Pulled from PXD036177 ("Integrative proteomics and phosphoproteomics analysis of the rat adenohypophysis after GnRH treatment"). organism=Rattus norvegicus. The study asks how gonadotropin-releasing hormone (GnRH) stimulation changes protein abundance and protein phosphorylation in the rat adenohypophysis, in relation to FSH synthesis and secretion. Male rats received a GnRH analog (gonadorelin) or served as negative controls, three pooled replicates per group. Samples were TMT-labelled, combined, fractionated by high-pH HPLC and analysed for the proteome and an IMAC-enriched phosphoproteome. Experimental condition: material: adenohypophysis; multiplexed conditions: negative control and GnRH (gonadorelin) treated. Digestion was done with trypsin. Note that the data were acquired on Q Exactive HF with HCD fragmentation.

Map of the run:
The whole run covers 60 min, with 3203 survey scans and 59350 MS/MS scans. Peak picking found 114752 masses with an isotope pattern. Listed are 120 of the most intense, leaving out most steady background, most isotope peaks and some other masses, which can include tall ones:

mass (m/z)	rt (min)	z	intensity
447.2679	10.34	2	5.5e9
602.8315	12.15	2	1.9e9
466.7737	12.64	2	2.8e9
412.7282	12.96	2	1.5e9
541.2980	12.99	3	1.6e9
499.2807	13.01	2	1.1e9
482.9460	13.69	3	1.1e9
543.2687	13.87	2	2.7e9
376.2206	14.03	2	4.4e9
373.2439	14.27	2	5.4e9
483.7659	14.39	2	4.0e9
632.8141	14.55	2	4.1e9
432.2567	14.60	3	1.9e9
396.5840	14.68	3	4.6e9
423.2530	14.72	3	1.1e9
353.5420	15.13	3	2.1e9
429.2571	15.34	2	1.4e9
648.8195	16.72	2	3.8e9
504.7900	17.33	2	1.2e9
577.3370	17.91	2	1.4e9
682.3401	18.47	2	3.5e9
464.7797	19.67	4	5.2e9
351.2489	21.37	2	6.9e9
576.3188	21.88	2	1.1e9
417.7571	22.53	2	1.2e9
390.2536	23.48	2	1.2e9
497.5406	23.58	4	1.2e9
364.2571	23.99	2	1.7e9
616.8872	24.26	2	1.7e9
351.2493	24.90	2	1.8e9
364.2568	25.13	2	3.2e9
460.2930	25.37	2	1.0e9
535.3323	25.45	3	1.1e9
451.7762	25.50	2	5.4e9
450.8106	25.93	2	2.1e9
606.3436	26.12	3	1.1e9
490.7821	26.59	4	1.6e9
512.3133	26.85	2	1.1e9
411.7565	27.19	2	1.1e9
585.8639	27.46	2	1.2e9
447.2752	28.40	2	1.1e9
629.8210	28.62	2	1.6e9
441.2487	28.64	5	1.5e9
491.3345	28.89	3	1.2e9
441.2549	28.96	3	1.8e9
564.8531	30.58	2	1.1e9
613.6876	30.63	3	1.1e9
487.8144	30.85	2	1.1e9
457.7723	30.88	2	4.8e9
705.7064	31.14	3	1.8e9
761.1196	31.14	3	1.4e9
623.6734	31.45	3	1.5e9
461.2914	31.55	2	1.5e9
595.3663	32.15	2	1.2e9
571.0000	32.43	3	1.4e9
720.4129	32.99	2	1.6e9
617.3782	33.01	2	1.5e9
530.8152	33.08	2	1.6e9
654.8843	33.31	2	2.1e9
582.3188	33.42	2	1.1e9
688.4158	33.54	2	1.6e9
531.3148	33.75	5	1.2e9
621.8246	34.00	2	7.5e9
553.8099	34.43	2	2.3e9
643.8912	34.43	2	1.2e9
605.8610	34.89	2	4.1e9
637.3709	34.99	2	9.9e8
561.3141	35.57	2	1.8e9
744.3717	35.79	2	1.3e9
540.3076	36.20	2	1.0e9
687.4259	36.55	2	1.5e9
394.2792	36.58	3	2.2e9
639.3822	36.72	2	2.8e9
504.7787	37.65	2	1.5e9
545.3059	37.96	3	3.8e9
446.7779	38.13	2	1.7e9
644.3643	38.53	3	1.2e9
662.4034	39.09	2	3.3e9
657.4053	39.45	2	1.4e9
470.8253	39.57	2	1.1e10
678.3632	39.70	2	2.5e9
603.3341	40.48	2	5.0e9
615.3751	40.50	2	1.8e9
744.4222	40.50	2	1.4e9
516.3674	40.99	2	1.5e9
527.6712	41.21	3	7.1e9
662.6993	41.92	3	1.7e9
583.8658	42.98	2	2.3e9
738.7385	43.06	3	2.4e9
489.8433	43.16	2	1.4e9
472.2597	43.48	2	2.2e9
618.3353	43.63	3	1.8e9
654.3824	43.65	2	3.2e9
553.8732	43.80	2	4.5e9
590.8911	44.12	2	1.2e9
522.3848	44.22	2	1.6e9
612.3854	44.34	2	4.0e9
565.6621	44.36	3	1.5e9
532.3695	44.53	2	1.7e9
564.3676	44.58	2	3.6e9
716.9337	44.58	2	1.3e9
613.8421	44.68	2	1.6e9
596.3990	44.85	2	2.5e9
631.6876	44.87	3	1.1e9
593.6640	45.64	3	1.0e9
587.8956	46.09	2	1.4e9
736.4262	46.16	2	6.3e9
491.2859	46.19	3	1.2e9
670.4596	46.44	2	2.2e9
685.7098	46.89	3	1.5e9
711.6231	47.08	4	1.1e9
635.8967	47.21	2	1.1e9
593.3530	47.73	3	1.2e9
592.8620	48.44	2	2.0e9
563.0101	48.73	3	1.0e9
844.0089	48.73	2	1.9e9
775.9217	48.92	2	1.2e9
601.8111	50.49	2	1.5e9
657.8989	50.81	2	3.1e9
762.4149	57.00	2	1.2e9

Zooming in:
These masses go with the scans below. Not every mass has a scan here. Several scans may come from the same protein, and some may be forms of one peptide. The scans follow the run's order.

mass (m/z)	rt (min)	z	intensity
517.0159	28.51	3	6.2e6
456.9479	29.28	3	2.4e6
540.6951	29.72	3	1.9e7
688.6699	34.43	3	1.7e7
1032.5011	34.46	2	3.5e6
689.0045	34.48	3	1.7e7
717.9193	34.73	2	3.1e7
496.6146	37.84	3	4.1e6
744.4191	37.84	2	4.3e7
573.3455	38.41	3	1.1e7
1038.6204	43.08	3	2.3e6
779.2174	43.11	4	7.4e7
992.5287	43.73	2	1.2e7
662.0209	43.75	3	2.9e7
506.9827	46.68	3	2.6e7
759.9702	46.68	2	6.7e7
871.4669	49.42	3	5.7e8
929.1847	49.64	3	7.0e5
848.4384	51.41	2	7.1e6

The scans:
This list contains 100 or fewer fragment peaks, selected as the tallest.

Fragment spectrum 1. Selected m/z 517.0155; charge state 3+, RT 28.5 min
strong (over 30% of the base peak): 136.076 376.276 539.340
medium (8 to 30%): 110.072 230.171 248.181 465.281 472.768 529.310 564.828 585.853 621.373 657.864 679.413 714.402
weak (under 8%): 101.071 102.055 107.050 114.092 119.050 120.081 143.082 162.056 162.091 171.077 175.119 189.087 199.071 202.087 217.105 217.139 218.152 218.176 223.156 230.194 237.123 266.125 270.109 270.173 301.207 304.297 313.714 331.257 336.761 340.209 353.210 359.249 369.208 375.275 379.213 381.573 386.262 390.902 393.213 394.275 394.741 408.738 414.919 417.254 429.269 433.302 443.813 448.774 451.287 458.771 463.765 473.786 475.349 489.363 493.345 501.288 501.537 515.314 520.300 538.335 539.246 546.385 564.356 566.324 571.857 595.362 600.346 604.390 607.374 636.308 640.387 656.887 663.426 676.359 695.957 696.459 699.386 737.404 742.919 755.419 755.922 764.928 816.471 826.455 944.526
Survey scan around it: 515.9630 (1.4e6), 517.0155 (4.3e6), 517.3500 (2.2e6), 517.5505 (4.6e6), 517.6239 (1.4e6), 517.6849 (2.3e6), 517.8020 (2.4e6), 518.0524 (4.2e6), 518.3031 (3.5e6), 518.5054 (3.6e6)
Ions assigned: cleaved tag (230.171) | y1-NH3 (359.249) | y1 (376.276) | b3(2+) (394.275) | b4(2+) (443.813) | b5(2+) (493.345) | y3 (564.356) | y4 (663.426)
Putative peptide: [+229.1629]-K[+229.1629]ISVVSTK[+229.1629] [0.85] / something unlisted [0.15]
Source protein: a variant or close relative of Apoptotic chromatin condensation inducer in the nucleus (Acin1, E9PST5)

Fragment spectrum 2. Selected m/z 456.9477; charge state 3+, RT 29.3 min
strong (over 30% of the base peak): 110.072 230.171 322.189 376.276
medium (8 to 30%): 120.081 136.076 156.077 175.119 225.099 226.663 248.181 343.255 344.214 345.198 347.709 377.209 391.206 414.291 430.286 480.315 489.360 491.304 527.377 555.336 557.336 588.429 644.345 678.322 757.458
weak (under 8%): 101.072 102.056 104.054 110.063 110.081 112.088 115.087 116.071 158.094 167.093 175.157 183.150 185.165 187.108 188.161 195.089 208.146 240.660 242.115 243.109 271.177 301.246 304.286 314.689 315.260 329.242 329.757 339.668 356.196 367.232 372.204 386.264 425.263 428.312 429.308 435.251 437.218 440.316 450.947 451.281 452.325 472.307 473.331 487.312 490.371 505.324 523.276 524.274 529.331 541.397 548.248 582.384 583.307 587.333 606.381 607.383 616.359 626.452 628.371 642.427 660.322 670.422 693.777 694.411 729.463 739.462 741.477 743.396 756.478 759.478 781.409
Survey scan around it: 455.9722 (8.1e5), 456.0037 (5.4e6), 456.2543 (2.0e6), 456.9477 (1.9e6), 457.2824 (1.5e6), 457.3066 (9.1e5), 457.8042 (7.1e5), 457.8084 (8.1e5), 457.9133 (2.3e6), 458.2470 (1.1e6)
Ions assigned: imm(H) (110.072) | cleaved tag (230.171) | y3(2+) (314.689) | a1 (315.260) | b1 (343.255) | y4(2+) (372.204) | y1 (376.276) | b2 (414.291) | precursor-H2O(3+) (450.947) | precursor-NH3(3+) (451.281) | y2 (491.304) | b3 (527.377) | b4 (626.452) | y3 (628.371) | b5 (741.477) | y4 (743.396)
Putative peptide: [+229.1629]-IAIVN[+0.9840]HDK[+229.1629] [0.99]
Source protein: ATP-binding cassette sub-family E member 1 (Abce1, A6IYH8)

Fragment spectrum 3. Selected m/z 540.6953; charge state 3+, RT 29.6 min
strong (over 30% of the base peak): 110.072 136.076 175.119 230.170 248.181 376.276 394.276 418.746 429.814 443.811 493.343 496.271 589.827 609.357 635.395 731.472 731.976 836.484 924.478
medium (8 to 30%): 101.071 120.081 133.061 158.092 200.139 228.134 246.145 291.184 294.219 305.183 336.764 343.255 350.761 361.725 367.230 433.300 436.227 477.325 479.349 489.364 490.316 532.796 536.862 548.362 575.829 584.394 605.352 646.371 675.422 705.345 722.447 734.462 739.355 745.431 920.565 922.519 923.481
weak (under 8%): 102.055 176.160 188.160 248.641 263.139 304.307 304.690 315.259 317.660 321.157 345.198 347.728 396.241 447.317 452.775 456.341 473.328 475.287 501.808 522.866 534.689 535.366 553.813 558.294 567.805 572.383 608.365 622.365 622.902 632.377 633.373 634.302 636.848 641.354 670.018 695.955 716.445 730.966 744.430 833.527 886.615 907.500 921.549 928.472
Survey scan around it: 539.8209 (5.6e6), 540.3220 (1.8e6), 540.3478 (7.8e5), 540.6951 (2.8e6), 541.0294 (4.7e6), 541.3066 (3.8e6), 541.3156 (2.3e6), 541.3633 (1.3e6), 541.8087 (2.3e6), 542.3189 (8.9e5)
Ions assigned: cleaved tag (230.170) | b1(2+) (294.219) | b2(2+) (350.761) | y1 (376.276) | b3(2+) (394.276) | b4(2+) (443.811) | y2 (477.325) | b5(2+) (493.343) | precursor-H2O(3+) (534.689) | b6(2+) (536.862) | y3 (548.362) | b7(2+) (572.383) | b8(2+) (622.902) | y4 (635.395) | y5-H2O (716.445) | y5 (734.462) | y6 (833.527) | b4 (886.615) | y7 (920.565)
Putative peptide: [+229.1629]-K[+229.1629]ISVVSATK[+229.1629] [0.99]
Source protein: Apoptotic chromatin condensation inducer in the nucleus (Acin1, E9PST5)

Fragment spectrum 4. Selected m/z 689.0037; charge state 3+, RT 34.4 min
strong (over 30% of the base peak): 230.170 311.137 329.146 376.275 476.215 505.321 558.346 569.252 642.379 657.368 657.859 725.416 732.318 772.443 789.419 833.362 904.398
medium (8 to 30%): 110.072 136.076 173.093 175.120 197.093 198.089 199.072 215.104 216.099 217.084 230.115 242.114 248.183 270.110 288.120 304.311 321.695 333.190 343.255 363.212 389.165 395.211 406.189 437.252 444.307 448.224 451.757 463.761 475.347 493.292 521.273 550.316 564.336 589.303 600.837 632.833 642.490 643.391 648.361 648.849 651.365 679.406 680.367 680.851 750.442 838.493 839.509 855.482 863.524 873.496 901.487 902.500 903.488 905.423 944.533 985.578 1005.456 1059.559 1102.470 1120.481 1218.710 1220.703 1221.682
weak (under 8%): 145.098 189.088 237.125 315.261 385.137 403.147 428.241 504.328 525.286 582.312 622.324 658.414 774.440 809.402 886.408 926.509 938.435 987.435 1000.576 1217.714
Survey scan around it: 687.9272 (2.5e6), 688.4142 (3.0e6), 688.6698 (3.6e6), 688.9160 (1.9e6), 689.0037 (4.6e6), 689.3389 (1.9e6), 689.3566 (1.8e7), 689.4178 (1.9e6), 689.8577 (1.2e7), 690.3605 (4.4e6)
Ions assigned: imm(Y) (136.076) | y1 (175.120) | cleaved tag (230.170) | int(DTA-H2O) (270.110) | int(DTA) (288.120) | a1 (315.261) | int(NVD) (329.146) | b1 (343.255) | y3-NH3 (389.165) | int(DTAD) (403.147) | y3 (406.189) | b2 (444.307) | b3 (558.346) | y4 (569.252) | y5 (732.318) | b5 (772.443) | y6 (833.362) | b6-H2O (855.482) | b6 (873.496) | y7-H2O (886.408) | y7 (904.398) | b7-H2O (926.509) | b7 (944.533) | y8-H2O (987.435) | y8 (1005.456) | b8 (1059.559) | y9-H2O (1102.470) | y9 (1120.481)
Putative peptide: [+229.1629]-ITNVDTADTATYYC[+57.0215]AR at M+1 [0.99]
Source protein: Igh-6 protein (Igh-6, Q569B3)

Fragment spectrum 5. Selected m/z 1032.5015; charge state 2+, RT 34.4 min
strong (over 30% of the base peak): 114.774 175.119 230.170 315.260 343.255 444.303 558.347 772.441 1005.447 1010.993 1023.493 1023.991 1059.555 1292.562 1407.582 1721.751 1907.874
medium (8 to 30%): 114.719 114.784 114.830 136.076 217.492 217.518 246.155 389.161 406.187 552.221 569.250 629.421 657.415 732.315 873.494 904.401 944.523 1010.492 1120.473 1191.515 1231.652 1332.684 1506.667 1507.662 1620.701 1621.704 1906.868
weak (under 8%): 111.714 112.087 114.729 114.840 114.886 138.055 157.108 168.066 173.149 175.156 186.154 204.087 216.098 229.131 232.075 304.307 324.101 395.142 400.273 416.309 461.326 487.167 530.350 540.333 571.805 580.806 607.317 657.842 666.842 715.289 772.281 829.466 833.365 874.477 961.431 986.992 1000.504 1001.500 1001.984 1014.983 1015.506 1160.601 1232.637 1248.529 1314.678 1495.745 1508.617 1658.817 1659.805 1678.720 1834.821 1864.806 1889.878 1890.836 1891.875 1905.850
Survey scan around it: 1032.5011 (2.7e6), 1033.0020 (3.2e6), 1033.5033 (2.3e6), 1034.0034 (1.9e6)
Ions assigned: imm(R-NH3) (112.087) | imm(Y) (136.076) | y1-H2O (157.108) | y1 (175.119) | int(TN) (216.098) | y2-NH3 (229.131) | cleaved tag (230.170) | int(C[+57.0215]A) (232.075) | y2 (246.155) | a1 (315.260) | int(YC[+57.0215]) (324.101) | b1 (343.255) | y3-NH3 (389.161) | int(YC[+57.0215]A) (395.142) | y3 (406.187) | a2 (416.309) | b2 (444.303) | int(YYC[+57.0215]) (487.167) | a3 (530.350) | b3-H2O (540.333) | y4-NH3 (552.221) | b3 (558.347) | y4 (569.250) | a4 (629.421) | b4 (657.415) | y5-NH3 (715.289) | y5 (732.315) | b5 (772.441) | y6 (833.365) | b6 (873.494) | y7 (904.401) | b7 (944.523) | y8 (1005.447) | precursor-H2O(2+) (1023.493) | precursor-NH3(2+) (1023.991) | b8 (1059.555) | y9 (1120.473) | b9 (1160.601) | y10 (1191.515) | y11 (1292.562) | b11-H2O (1314.678) | b11 (1332.684) | y12 (1407.582) | b12 (1495.745) | y13 (1506.667) | y13 M+1 (1507.662) | y14 (1620.701) | y14 M+1 (1621.704) | b13 (1658.817) | y15 (1721.751) | b15 (1889.878)
Putative peptide: [+229.1629]-ITNVDTADTATYYC[+57.0215]AR [0.99]
Source protein: Igh-6 protein (Igh-6, Q569B3)

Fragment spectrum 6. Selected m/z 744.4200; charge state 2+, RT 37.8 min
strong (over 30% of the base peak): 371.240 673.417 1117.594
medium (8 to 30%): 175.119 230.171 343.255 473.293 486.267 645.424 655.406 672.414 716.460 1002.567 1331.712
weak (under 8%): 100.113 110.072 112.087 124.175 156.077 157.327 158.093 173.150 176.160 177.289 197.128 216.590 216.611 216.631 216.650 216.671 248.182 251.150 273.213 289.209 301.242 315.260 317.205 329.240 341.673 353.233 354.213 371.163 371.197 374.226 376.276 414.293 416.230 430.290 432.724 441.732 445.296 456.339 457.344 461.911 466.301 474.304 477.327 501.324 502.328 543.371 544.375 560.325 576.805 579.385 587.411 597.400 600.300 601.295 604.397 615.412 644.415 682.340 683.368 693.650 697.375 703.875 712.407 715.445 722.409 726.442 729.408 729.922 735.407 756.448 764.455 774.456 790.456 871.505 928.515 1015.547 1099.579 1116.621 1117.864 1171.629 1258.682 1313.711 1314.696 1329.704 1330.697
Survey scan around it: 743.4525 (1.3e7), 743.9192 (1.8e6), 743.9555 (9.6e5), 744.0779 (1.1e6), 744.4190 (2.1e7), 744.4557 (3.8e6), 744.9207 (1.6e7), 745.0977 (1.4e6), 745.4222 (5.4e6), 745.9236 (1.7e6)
Ions assigned: imm(R-NH3) (112.087) | y1-NH3 (158.093) | y1 (175.119) | int(PV) (197.128) | cleaved tag (230.171) | a1 (289.209) | b1 (317.205) | y3-H2O (353.233) | y3-NH3 (354.213) | y3 (371.240) | b2 (374.226) | a3 (445.296) | b3 (473.293) | y4 (486.267) | b4 (560.325) | y5 (601.295) | b5-H2O (655.406) | precursor-H2O(2+) (735.407) | b6-H2O (756.448) | b6 (774.456) | y8 (928.515) | b8 (1002.567) | y9 (1015.547) | b9-H2O (1099.579) | b9 (1117.594) | y11 (1171.629) | b11 (1313.711)
Putative peptide: [+229.1629]-SGVSITIDDPVR [0.99]
Source protein: Apoptotic chromatin condensation inducer in the nucleus (Acin1, E9PST5)

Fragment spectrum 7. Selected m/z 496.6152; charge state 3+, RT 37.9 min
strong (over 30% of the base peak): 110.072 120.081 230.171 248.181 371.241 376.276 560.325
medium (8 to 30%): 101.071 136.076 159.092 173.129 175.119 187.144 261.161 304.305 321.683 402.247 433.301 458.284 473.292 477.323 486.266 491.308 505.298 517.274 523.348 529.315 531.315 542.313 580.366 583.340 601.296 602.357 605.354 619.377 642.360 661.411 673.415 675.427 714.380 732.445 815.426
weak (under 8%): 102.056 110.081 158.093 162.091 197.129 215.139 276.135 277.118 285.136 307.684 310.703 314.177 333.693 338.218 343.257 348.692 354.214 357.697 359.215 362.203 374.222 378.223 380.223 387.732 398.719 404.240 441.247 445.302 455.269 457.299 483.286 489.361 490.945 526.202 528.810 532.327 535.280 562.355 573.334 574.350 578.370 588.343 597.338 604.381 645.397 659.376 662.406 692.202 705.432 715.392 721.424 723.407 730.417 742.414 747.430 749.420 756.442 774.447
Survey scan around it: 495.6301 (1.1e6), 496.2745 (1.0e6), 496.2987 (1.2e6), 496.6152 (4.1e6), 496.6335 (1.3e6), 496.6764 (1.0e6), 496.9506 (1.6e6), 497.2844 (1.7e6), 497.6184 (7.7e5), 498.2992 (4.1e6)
Same neutral mass as scan 6, at another charge and at about the same time. Shared peaks include scan 6's b2, b3, b4, b6, y1, y3, y4 and y5.
Ions assigned: y1-NH3 (158.093) | y1 (175.119) | cleaved tag (230.171) | y6-H2O(2+) (348.692) | y3-NH3 (354.214) | y6(2+) (357.697) | y3 (371.241) | b2 (374.222) | a3 (445.302) | b3 (473.292) | y4 (486.266) | precursor-NH3(3+) (490.945) | a4 (532.327) | b4-H2O (542.313) | b4 (560.325) | y5 (601.296) | b5 (673.415) | y6 (714.380) | b6-H2O (756.442) | b6 (774.447) | y7 (815.426)
Putative peptide: [+229.1629]-SGVSITIDDPVR [0.99]
Source protein: Apoptotic chromatin condensation inducer in the nucleus (Acin1, E9PST5)

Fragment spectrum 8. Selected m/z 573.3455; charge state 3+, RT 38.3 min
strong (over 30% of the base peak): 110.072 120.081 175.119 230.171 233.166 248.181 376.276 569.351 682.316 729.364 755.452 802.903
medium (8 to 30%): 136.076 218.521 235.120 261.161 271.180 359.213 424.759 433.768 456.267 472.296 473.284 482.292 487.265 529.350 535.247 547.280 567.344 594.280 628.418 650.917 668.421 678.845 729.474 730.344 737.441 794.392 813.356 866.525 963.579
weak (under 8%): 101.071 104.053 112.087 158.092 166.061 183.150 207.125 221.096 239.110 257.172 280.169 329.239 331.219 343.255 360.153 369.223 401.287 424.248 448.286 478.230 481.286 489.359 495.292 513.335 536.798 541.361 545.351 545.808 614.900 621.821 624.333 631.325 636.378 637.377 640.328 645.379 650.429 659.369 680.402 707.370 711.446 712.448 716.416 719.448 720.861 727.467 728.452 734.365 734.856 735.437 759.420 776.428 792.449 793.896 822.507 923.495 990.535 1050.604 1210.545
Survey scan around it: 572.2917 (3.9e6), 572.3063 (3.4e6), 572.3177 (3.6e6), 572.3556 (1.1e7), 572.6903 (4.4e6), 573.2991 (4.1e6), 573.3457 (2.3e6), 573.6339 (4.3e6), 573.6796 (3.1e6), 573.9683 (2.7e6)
Ions assigned: imm(Q) (101.071) | imm(H) (110.072) | imm(R-NH3) (112.087) | y1-NH3 (158.092) | y1 (175.119) | cleaved tag (230.171) | y2-NH3 (271.180) | a1 (331.219) | b1 (359.213) | y3 (401.287) | y7-H2O(2+) (424.759) | y7(2+) (433.768) | b2 (456.267) | y8-H2O(2+) (473.284) | y8(2+) (482.292) | b7(2+) (495.292) | y4 (529.350) | b8-H2O(2+) (536.798) | a3 (541.361) | b8(2+) (545.808) | precursor-H2O(3+) (567.344) | b3 (569.351) | y5 (628.418) | b10(2+) (659.369) | b4 (668.421) | y12(2+) (680.402) | y6-H2O (711.446) | y6-NH3 (712.448) | y6 (729.474) | b5-H2O (737.441) | b5 (755.452) | y7 (866.525) | y8 (963.579) | y9 (1050.604)
Putative peptide: [+229.1629]-EPIVSPHTVQLLR [0.99]
Source protein: Apoptotic chromatin condensation inducer in the nucleus (Acin1, E9PST5)

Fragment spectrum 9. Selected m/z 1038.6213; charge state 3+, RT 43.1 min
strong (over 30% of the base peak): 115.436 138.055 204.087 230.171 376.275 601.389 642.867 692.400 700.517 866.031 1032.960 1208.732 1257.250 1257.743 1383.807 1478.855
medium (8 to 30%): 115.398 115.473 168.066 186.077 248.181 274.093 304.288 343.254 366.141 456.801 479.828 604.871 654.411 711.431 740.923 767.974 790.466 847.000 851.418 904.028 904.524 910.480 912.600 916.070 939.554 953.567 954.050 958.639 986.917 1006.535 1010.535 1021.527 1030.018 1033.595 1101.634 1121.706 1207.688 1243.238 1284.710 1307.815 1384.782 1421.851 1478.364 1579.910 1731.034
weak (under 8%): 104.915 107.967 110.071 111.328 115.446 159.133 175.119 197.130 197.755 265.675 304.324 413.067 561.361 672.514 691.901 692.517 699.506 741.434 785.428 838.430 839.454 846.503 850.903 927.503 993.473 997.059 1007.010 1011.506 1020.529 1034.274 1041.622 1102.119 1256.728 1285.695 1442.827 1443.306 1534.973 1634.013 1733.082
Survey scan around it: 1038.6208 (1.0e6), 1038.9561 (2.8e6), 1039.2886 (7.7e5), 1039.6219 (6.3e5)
Ions assigned: int(VP) (197.130) | cleaved tag (230.171) | b1 (343.254) | y1 (376.275) | b4(2+) (456.801) | y4(2+) (479.828) | y5(2+) (561.361) | y3 (601.389) | y6(2+) (604.871) | b8(2+) (642.867) | y7(2+) (654.411) | a2 (672.514) | b9(2+) (692.400) | b2 (700.517) | y8(2+) (711.431) | b10(2+) (740.923) | y9(2+) (767.974) | b11(2+) (790.466) | b12(2+) (847.000) | y11(2+) (866.031) | b13(2+) (904.028) | b13(2+) M+1 (904.524) | b4 (912.600) | b14(2+) (953.567) | y4 (958.639) | b15(2+) (997.059) | precursor-NH3(3+) (1032.960) | b5 (1041.622) | y16(2+) (1101.634) | y5 (1121.706) | y18(2+) (1207.688) | y6 (1208.732) | a8 (1256.728) | b17(2+) (1257.250) | b17(2+) M+1 (1257.743) | b8 (1284.710) | y7 (1307.815) | b9 (1383.807) | y8 (1421.851) | b11 (1579.910) | y10 (1634.013) | y11 (1731.034)
Putative peptide: [+229.1629]-LK[+229.1629]PDEGGEVPVLNVSYK[+229.1629]PQK[+229.1629] [0.99]
Source protein: ATP-binding cassette sub-family E member 1 (Abce1, A6IYH8)

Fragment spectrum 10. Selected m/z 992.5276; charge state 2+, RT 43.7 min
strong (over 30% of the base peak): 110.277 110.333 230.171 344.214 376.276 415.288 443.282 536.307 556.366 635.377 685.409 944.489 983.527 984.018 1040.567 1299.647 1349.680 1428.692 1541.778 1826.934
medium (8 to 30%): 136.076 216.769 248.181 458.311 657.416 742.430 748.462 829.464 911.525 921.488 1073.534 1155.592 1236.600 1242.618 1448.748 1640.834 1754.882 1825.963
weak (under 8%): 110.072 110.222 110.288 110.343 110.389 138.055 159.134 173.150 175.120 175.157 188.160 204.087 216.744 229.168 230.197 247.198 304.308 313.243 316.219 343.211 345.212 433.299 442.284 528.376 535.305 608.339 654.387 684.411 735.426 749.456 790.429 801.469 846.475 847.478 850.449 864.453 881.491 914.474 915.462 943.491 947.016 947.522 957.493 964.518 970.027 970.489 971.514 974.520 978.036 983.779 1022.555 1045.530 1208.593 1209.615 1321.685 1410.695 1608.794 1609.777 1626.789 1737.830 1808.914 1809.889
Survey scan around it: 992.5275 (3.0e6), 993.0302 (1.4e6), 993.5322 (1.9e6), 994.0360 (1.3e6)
Ions assigned: imm(Y) (136.076) | cleaved tag (230.171) | a1 (316.219) | b1 (344.214) | y1 (376.276) | a2 (415.288) | b2 (443.282) | a3 (528.376) | y2 (536.307) | b3 (556.366) | y3 (635.377) | a4 (657.416) | b4 (685.409) | b5 (742.430) | y4 (748.462) | a6 (801.469) | b6 (829.464) | y5 (911.525) | b7 (944.489) | precursor-H2O(2+) (983.527) | precursor-NH3(2+) (984.018) | y6-H2O (1022.555) | y6 (1040.567) | b8 (1073.534) | y7 (1155.592) | b9 (1236.600) | y8 (1242.618) | y9 (1299.647) | a10 (1321.685) | b10 (1349.680) | y10 (1428.692) | b11 (1448.748) | y11 (1541.778) | b12 (1608.794) | y12 (1640.834)
Putative peptide: [+229.1629]-NVLEGSDEYLVC[+57.0215]K[+229.1629] [0.99]
Source protein: Igh-6 protein (Igh-6, Q569B3)

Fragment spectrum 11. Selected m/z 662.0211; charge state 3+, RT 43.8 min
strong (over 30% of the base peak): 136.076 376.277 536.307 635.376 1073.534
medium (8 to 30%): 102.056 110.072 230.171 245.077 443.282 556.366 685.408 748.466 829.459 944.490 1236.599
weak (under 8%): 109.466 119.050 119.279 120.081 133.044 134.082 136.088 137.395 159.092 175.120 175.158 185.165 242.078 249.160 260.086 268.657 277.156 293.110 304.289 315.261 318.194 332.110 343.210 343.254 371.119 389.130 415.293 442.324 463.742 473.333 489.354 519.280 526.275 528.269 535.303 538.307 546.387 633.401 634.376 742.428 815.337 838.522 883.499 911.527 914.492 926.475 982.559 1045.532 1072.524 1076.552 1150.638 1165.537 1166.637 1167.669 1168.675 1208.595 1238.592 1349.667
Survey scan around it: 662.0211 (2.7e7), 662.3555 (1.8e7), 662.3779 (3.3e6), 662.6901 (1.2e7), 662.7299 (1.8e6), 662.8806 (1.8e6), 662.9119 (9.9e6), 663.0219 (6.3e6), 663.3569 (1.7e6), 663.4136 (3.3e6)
The same neutral mass as scan 10, in a different charge state and at about the same time. Recurring here: that scan's b8, b9, b10, y1, y2, y3, y4 and y5.
Ions assigned: imm(E) (102.056) | imm(C(cam)) (133.044) | imm(Y) (136.076) | cleaved tag (230.171) | int(GSD-H2O) (242.078) | int(DE) (245.077) | int(YL-CO) (249.160) | int(GSD) (260.086) | y2(2+) (268.657) | int(YL) (277.156) | y3(2+) (318.194) | int(SDE) (332.110) | y1 (376.277) | int(EGSD) (389.130) | b2 (443.282) | y2-NH3 (519.280) | y2 (536.307) | b3 (556.366) | y3 (635.376) | b4 (685.408) | b5 (742.428) | y4 (748.466) | b6 (829.459) | y5 (911.527) | b7-H2O (926.475) | b7 (944.490) | a8 (1045.532) | b8 (1073.534) | a9 (1208.595) | b9 (1236.599) | b10 (1349.667)
Putative peptide: [+229.1629]-NVLEGSDEYLVC[+57.0215]K[+229.1629] [0.99]
Source protein: Igh-6 protein (Igh-6, Q569B3)

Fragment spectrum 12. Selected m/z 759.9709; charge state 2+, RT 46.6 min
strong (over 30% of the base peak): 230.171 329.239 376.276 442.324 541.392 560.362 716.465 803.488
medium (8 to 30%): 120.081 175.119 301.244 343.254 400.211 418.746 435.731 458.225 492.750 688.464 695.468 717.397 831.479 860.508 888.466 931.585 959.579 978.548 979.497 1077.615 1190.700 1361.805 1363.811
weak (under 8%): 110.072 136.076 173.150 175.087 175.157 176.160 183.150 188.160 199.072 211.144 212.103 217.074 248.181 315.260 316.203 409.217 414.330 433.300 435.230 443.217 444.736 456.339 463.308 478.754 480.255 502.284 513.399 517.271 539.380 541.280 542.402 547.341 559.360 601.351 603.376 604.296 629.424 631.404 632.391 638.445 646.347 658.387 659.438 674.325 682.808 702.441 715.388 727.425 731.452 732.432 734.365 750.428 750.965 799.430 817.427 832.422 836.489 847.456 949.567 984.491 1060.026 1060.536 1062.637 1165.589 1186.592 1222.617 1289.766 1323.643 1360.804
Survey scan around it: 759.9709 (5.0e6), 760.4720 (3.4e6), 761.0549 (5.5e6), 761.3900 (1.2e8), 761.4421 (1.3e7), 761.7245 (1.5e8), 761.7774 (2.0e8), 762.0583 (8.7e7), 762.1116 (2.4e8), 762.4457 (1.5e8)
Ions assigned: imm(F) (120.081) | cleaved tag (230.171) | a1 (301.244) | b1 (329.239) | y1 (376.276) | a2 (414.330) | b2 (442.324) | y2 (463.308) | a3 (513.399) | b3 (541.392) | y3 (560.362) | b4 (688.464) | precursor-H2O(2+) (750.965) | b5 (803.488) | y6 (831.479) | b6 (860.508) | a7 (931.585) | b7 (959.579) | y7 (978.548) | y8 (1077.615) | y9 (1190.700)
Putative peptide: [+229.1629]-VIVFDGVPSK[+229.1629] [0.99]
Source protein: ATP-binding cassette sub-family E member 1 (Abce1, A6IYH8)

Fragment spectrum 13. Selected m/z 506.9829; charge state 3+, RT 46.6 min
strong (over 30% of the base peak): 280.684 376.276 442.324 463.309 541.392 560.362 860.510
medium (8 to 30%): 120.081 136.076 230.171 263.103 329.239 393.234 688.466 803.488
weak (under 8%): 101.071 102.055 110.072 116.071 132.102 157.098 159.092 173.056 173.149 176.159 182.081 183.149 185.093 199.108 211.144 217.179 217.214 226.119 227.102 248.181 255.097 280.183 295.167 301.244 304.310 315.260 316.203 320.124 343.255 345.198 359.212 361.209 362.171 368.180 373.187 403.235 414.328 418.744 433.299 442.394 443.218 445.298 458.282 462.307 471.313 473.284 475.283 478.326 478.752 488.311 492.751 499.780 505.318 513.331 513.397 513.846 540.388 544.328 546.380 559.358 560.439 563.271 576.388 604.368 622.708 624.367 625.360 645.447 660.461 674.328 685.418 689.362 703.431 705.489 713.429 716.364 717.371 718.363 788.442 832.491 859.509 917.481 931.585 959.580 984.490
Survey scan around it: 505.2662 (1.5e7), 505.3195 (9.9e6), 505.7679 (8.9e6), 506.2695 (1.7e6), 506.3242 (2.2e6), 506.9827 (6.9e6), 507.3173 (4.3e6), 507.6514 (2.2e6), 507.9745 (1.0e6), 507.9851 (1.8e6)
The same neutral mass as scan 12, at another charge and at about the same time. Shared peaks include that scan's b3, b4, b5, b6, b7, y1, y2 and y3.
Ions assigned: imm(F) (120.081) | int(GV) (157.098) | int(DG) (173.056) | int(PS) (185.093) | cleaved tag (230.171) | int(FD) (263.103) | y3(2+) (280.684) | a1 (301.244) | int(FDG) (320.124) | b1 (329.239) | int(VFD) (362.171) | y1 (376.276) | a2 (414.328) | b2 (442.324) | y2-H2O (445.298) | y2 (463.309) | a3 (513.397) | b3 (541.392) | y3 (560.362) | b4 (688.466) | b5 (803.488) | b6 (860.510) | a7 (931.585) | b7 (959.580)
Putative peptide: [+229.1629]-VIVFDGVPSK[+229.1629] [0.99]
Source protein: ATP-binding cassette sub-family E member 1 (Abce1, A6IYH8)

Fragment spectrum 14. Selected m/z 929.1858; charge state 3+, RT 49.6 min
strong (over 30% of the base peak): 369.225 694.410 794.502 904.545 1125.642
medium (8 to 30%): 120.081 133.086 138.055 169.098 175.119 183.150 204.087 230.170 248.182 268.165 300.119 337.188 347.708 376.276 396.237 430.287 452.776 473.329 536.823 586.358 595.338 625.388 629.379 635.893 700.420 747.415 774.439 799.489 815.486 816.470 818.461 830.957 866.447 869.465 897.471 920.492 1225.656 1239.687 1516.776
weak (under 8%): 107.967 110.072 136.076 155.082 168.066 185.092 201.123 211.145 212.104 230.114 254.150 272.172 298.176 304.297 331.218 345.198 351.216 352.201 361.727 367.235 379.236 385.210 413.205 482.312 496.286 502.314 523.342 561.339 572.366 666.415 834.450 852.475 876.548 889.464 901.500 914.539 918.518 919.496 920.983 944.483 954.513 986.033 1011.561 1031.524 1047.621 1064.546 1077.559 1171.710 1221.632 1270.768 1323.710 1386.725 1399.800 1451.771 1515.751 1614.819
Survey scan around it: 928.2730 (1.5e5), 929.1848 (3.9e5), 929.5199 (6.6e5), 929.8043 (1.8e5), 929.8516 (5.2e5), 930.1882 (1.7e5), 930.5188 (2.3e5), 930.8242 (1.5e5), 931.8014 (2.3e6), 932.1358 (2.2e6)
Ions assigned: imm(H) (110.072) | imm(F) (120.081) | int(PA) (169.098) | y1 (175.119) | int(PI-CO) (183.150) | int(PI) (211.145) | int(NP) (212.104) | cleaved tag (230.170) | int(PAV) (268.165) | y2 (272.172) | b3(2+) (298.176) | b1 (345.198) | b4(2+) (347.708) | y3-H2O (351.216) | y3-NH3 (352.201) | int(PAVV) (367.235) | y3 (369.225) | int(PIPA) (379.236) | b5(2+) (396.237) | a2 (430.287) | b6(2+) (452.776) | y4 (482.312) | b8(2+) (536.823) | b9(2+) (586.358) | b3 (595.338) | y5 (629.379) | b10(2+) (635.893) | a4 (666.415) | b4 (694.410) | b11(2+) (700.420) | y7 (815.486) | b13(2+) (830.957) | a6 (876.548) | b6 (904.545) | y8 (914.539) | b16(2+) (986.033) | y9-NH3 (1011.561) | y10 (1125.642) | b9 (1171.710) | y11 (1239.687) | b10 (1270.768) | y12 (1386.725) | b11 (1399.800) | y13-CH4SO (1451.771) | y13 (1515.751) | y14 (1614.819)
Putative peptide: [+229.1629]-DLHVPIPAVVEM[+15.9949]NPNVSVFIPPR [0.99]
Source protein: Igh-6 protein (Igh-6, Q569B3)

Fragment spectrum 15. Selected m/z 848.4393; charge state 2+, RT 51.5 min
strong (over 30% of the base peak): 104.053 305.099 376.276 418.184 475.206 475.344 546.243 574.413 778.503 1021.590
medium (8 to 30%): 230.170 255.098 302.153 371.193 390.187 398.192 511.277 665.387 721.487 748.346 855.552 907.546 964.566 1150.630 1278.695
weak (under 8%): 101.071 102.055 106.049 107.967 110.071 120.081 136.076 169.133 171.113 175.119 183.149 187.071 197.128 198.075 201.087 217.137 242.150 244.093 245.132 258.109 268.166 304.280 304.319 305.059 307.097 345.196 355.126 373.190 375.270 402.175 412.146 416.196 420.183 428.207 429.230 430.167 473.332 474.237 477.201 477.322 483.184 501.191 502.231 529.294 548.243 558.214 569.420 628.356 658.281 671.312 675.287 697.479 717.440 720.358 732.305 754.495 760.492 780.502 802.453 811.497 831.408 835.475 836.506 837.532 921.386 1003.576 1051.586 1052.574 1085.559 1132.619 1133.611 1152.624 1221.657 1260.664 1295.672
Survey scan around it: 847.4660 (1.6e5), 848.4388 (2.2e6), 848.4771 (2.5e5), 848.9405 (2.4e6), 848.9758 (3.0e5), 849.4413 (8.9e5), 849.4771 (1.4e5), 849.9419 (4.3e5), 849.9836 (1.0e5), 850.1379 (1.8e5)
Ions assigned: imm(E) (102.055) | imm(M) (104.053) | imm(F) (120.081) | int(LG) (171.113) | int(EG) (187.071) | int(AE) (201.087) | int(ML-CO) (217.137) | cleaved tag (230.170) | int(LGA) (242.150) | int(EGG) (244.093) | int(ML) (245.132) | int(GAE) (258.109) | int(MLG) (302.153) | b2 (305.099) | int(LGAE) (371.193) | int(MLGA) (373.190) | y1 (376.276) | a3 (390.187) | b3 (418.184) | b4 (475.206) | y2 (475.344) | b5 (546.243) | y3 (574.413) | b6 (675.287) | y4 (721.487) | b7 (732.305) | y5 (778.503) | y6 (907.546) | y7 (964.566) | y8-H2O (1003.576) | y8 (1021.590) | y9-H2O (1132.619) | y9-NH3 (1133.611) | y9 (1150.630) | y11 (1278.695)
Putative peptide: [+42.0106]-MMLGAEGGEGFVVK[+229.1629] [0.99]
Source protein: Heterogeneous nuclear ribonucleoprotein H (Hnrnph1, Q8VHV7)

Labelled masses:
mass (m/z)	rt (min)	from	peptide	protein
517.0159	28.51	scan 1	[+229.1629]-K[+229.1629]ISVVSTK[+229.1629]	a variant or close relative of Acin1
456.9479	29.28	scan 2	[+229.1629]-IAIVN[+0.9840]HDK[+229.1629]	Abce1
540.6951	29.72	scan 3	[+229.1629]-K[+229.1629]ISVVSATK[+229.1629]	Acin1
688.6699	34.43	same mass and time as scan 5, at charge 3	[+229.1629]-ITNVDTADTATYYC[+57.0215]AR	Igh-6
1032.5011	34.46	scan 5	[+229.1629]-ITNVDTADTATYYC[+57.0215]AR	Igh-6
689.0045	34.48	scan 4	[+229.1629]-ITNVDTADTATYYC[+57.0215]AR at M+1	Igh-6
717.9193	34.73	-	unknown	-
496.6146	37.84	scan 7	[+229.1629]-SGVSITIDDPVR	Acin1
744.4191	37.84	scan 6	[+229.1629]-SGVSITIDDPVR	Acin1
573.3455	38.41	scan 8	[+229.1629]-EPIVSPHTVQLLR	Acin1
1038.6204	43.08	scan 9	[+229.1629]-LK[+229.1629]PDEGGEVPVLNVSYK[+229.1629]PQK[+229.1629]	Abce1
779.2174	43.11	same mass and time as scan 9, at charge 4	[+229.1629]-LK[+229.1629]PDEGGEVPVLNVSYK[+229.1629]PQK[+229.1629]	Abce1
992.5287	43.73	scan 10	[+229.1629]-NVLEGSDEYLVC[+57.0215]K[+229.1629]	Igh-6
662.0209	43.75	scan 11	[+229.1629]-NVLEGSDEYLVC[+57.0215]K[+229.1629]	Igh-6
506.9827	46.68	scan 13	[+229.1629]-VIVFDGVPSK[+229.1629]	Abce1
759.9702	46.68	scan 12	[+229.1629]-VIVFDGVPSK[+229.1629]	Abce1
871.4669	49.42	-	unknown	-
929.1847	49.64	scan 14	[+229.1629]-DLHVPIPAVVEM[+15.9949]NPNVSVFIPPR	Igh-6
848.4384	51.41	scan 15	[+42.0106]-MMLGAEGGEGFVVK[+229.1629]	Hnrnph1

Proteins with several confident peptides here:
- Scans 1, 3, 6, 7 and 8: 4 peptides of Apoptotic chromatin condensation inducer in the nucleus (Acin1, E9PST5) or of its close relatives.
- Scans 2, 9, 12 and 13: 3 peptides of ATP-binding cassette sub-family E member 1 (Abce1, A6IYH8). These scans cover residues 8-15, 396-415 and 532-541 of its 599 residues.
- Scans 4, 5, 10, 11 and 14: 3 peptides of Igh-6 protein (Igh-6, Q569B3). These scans cover residues 103-118, 219-231 and 240-262 of its 617 residues.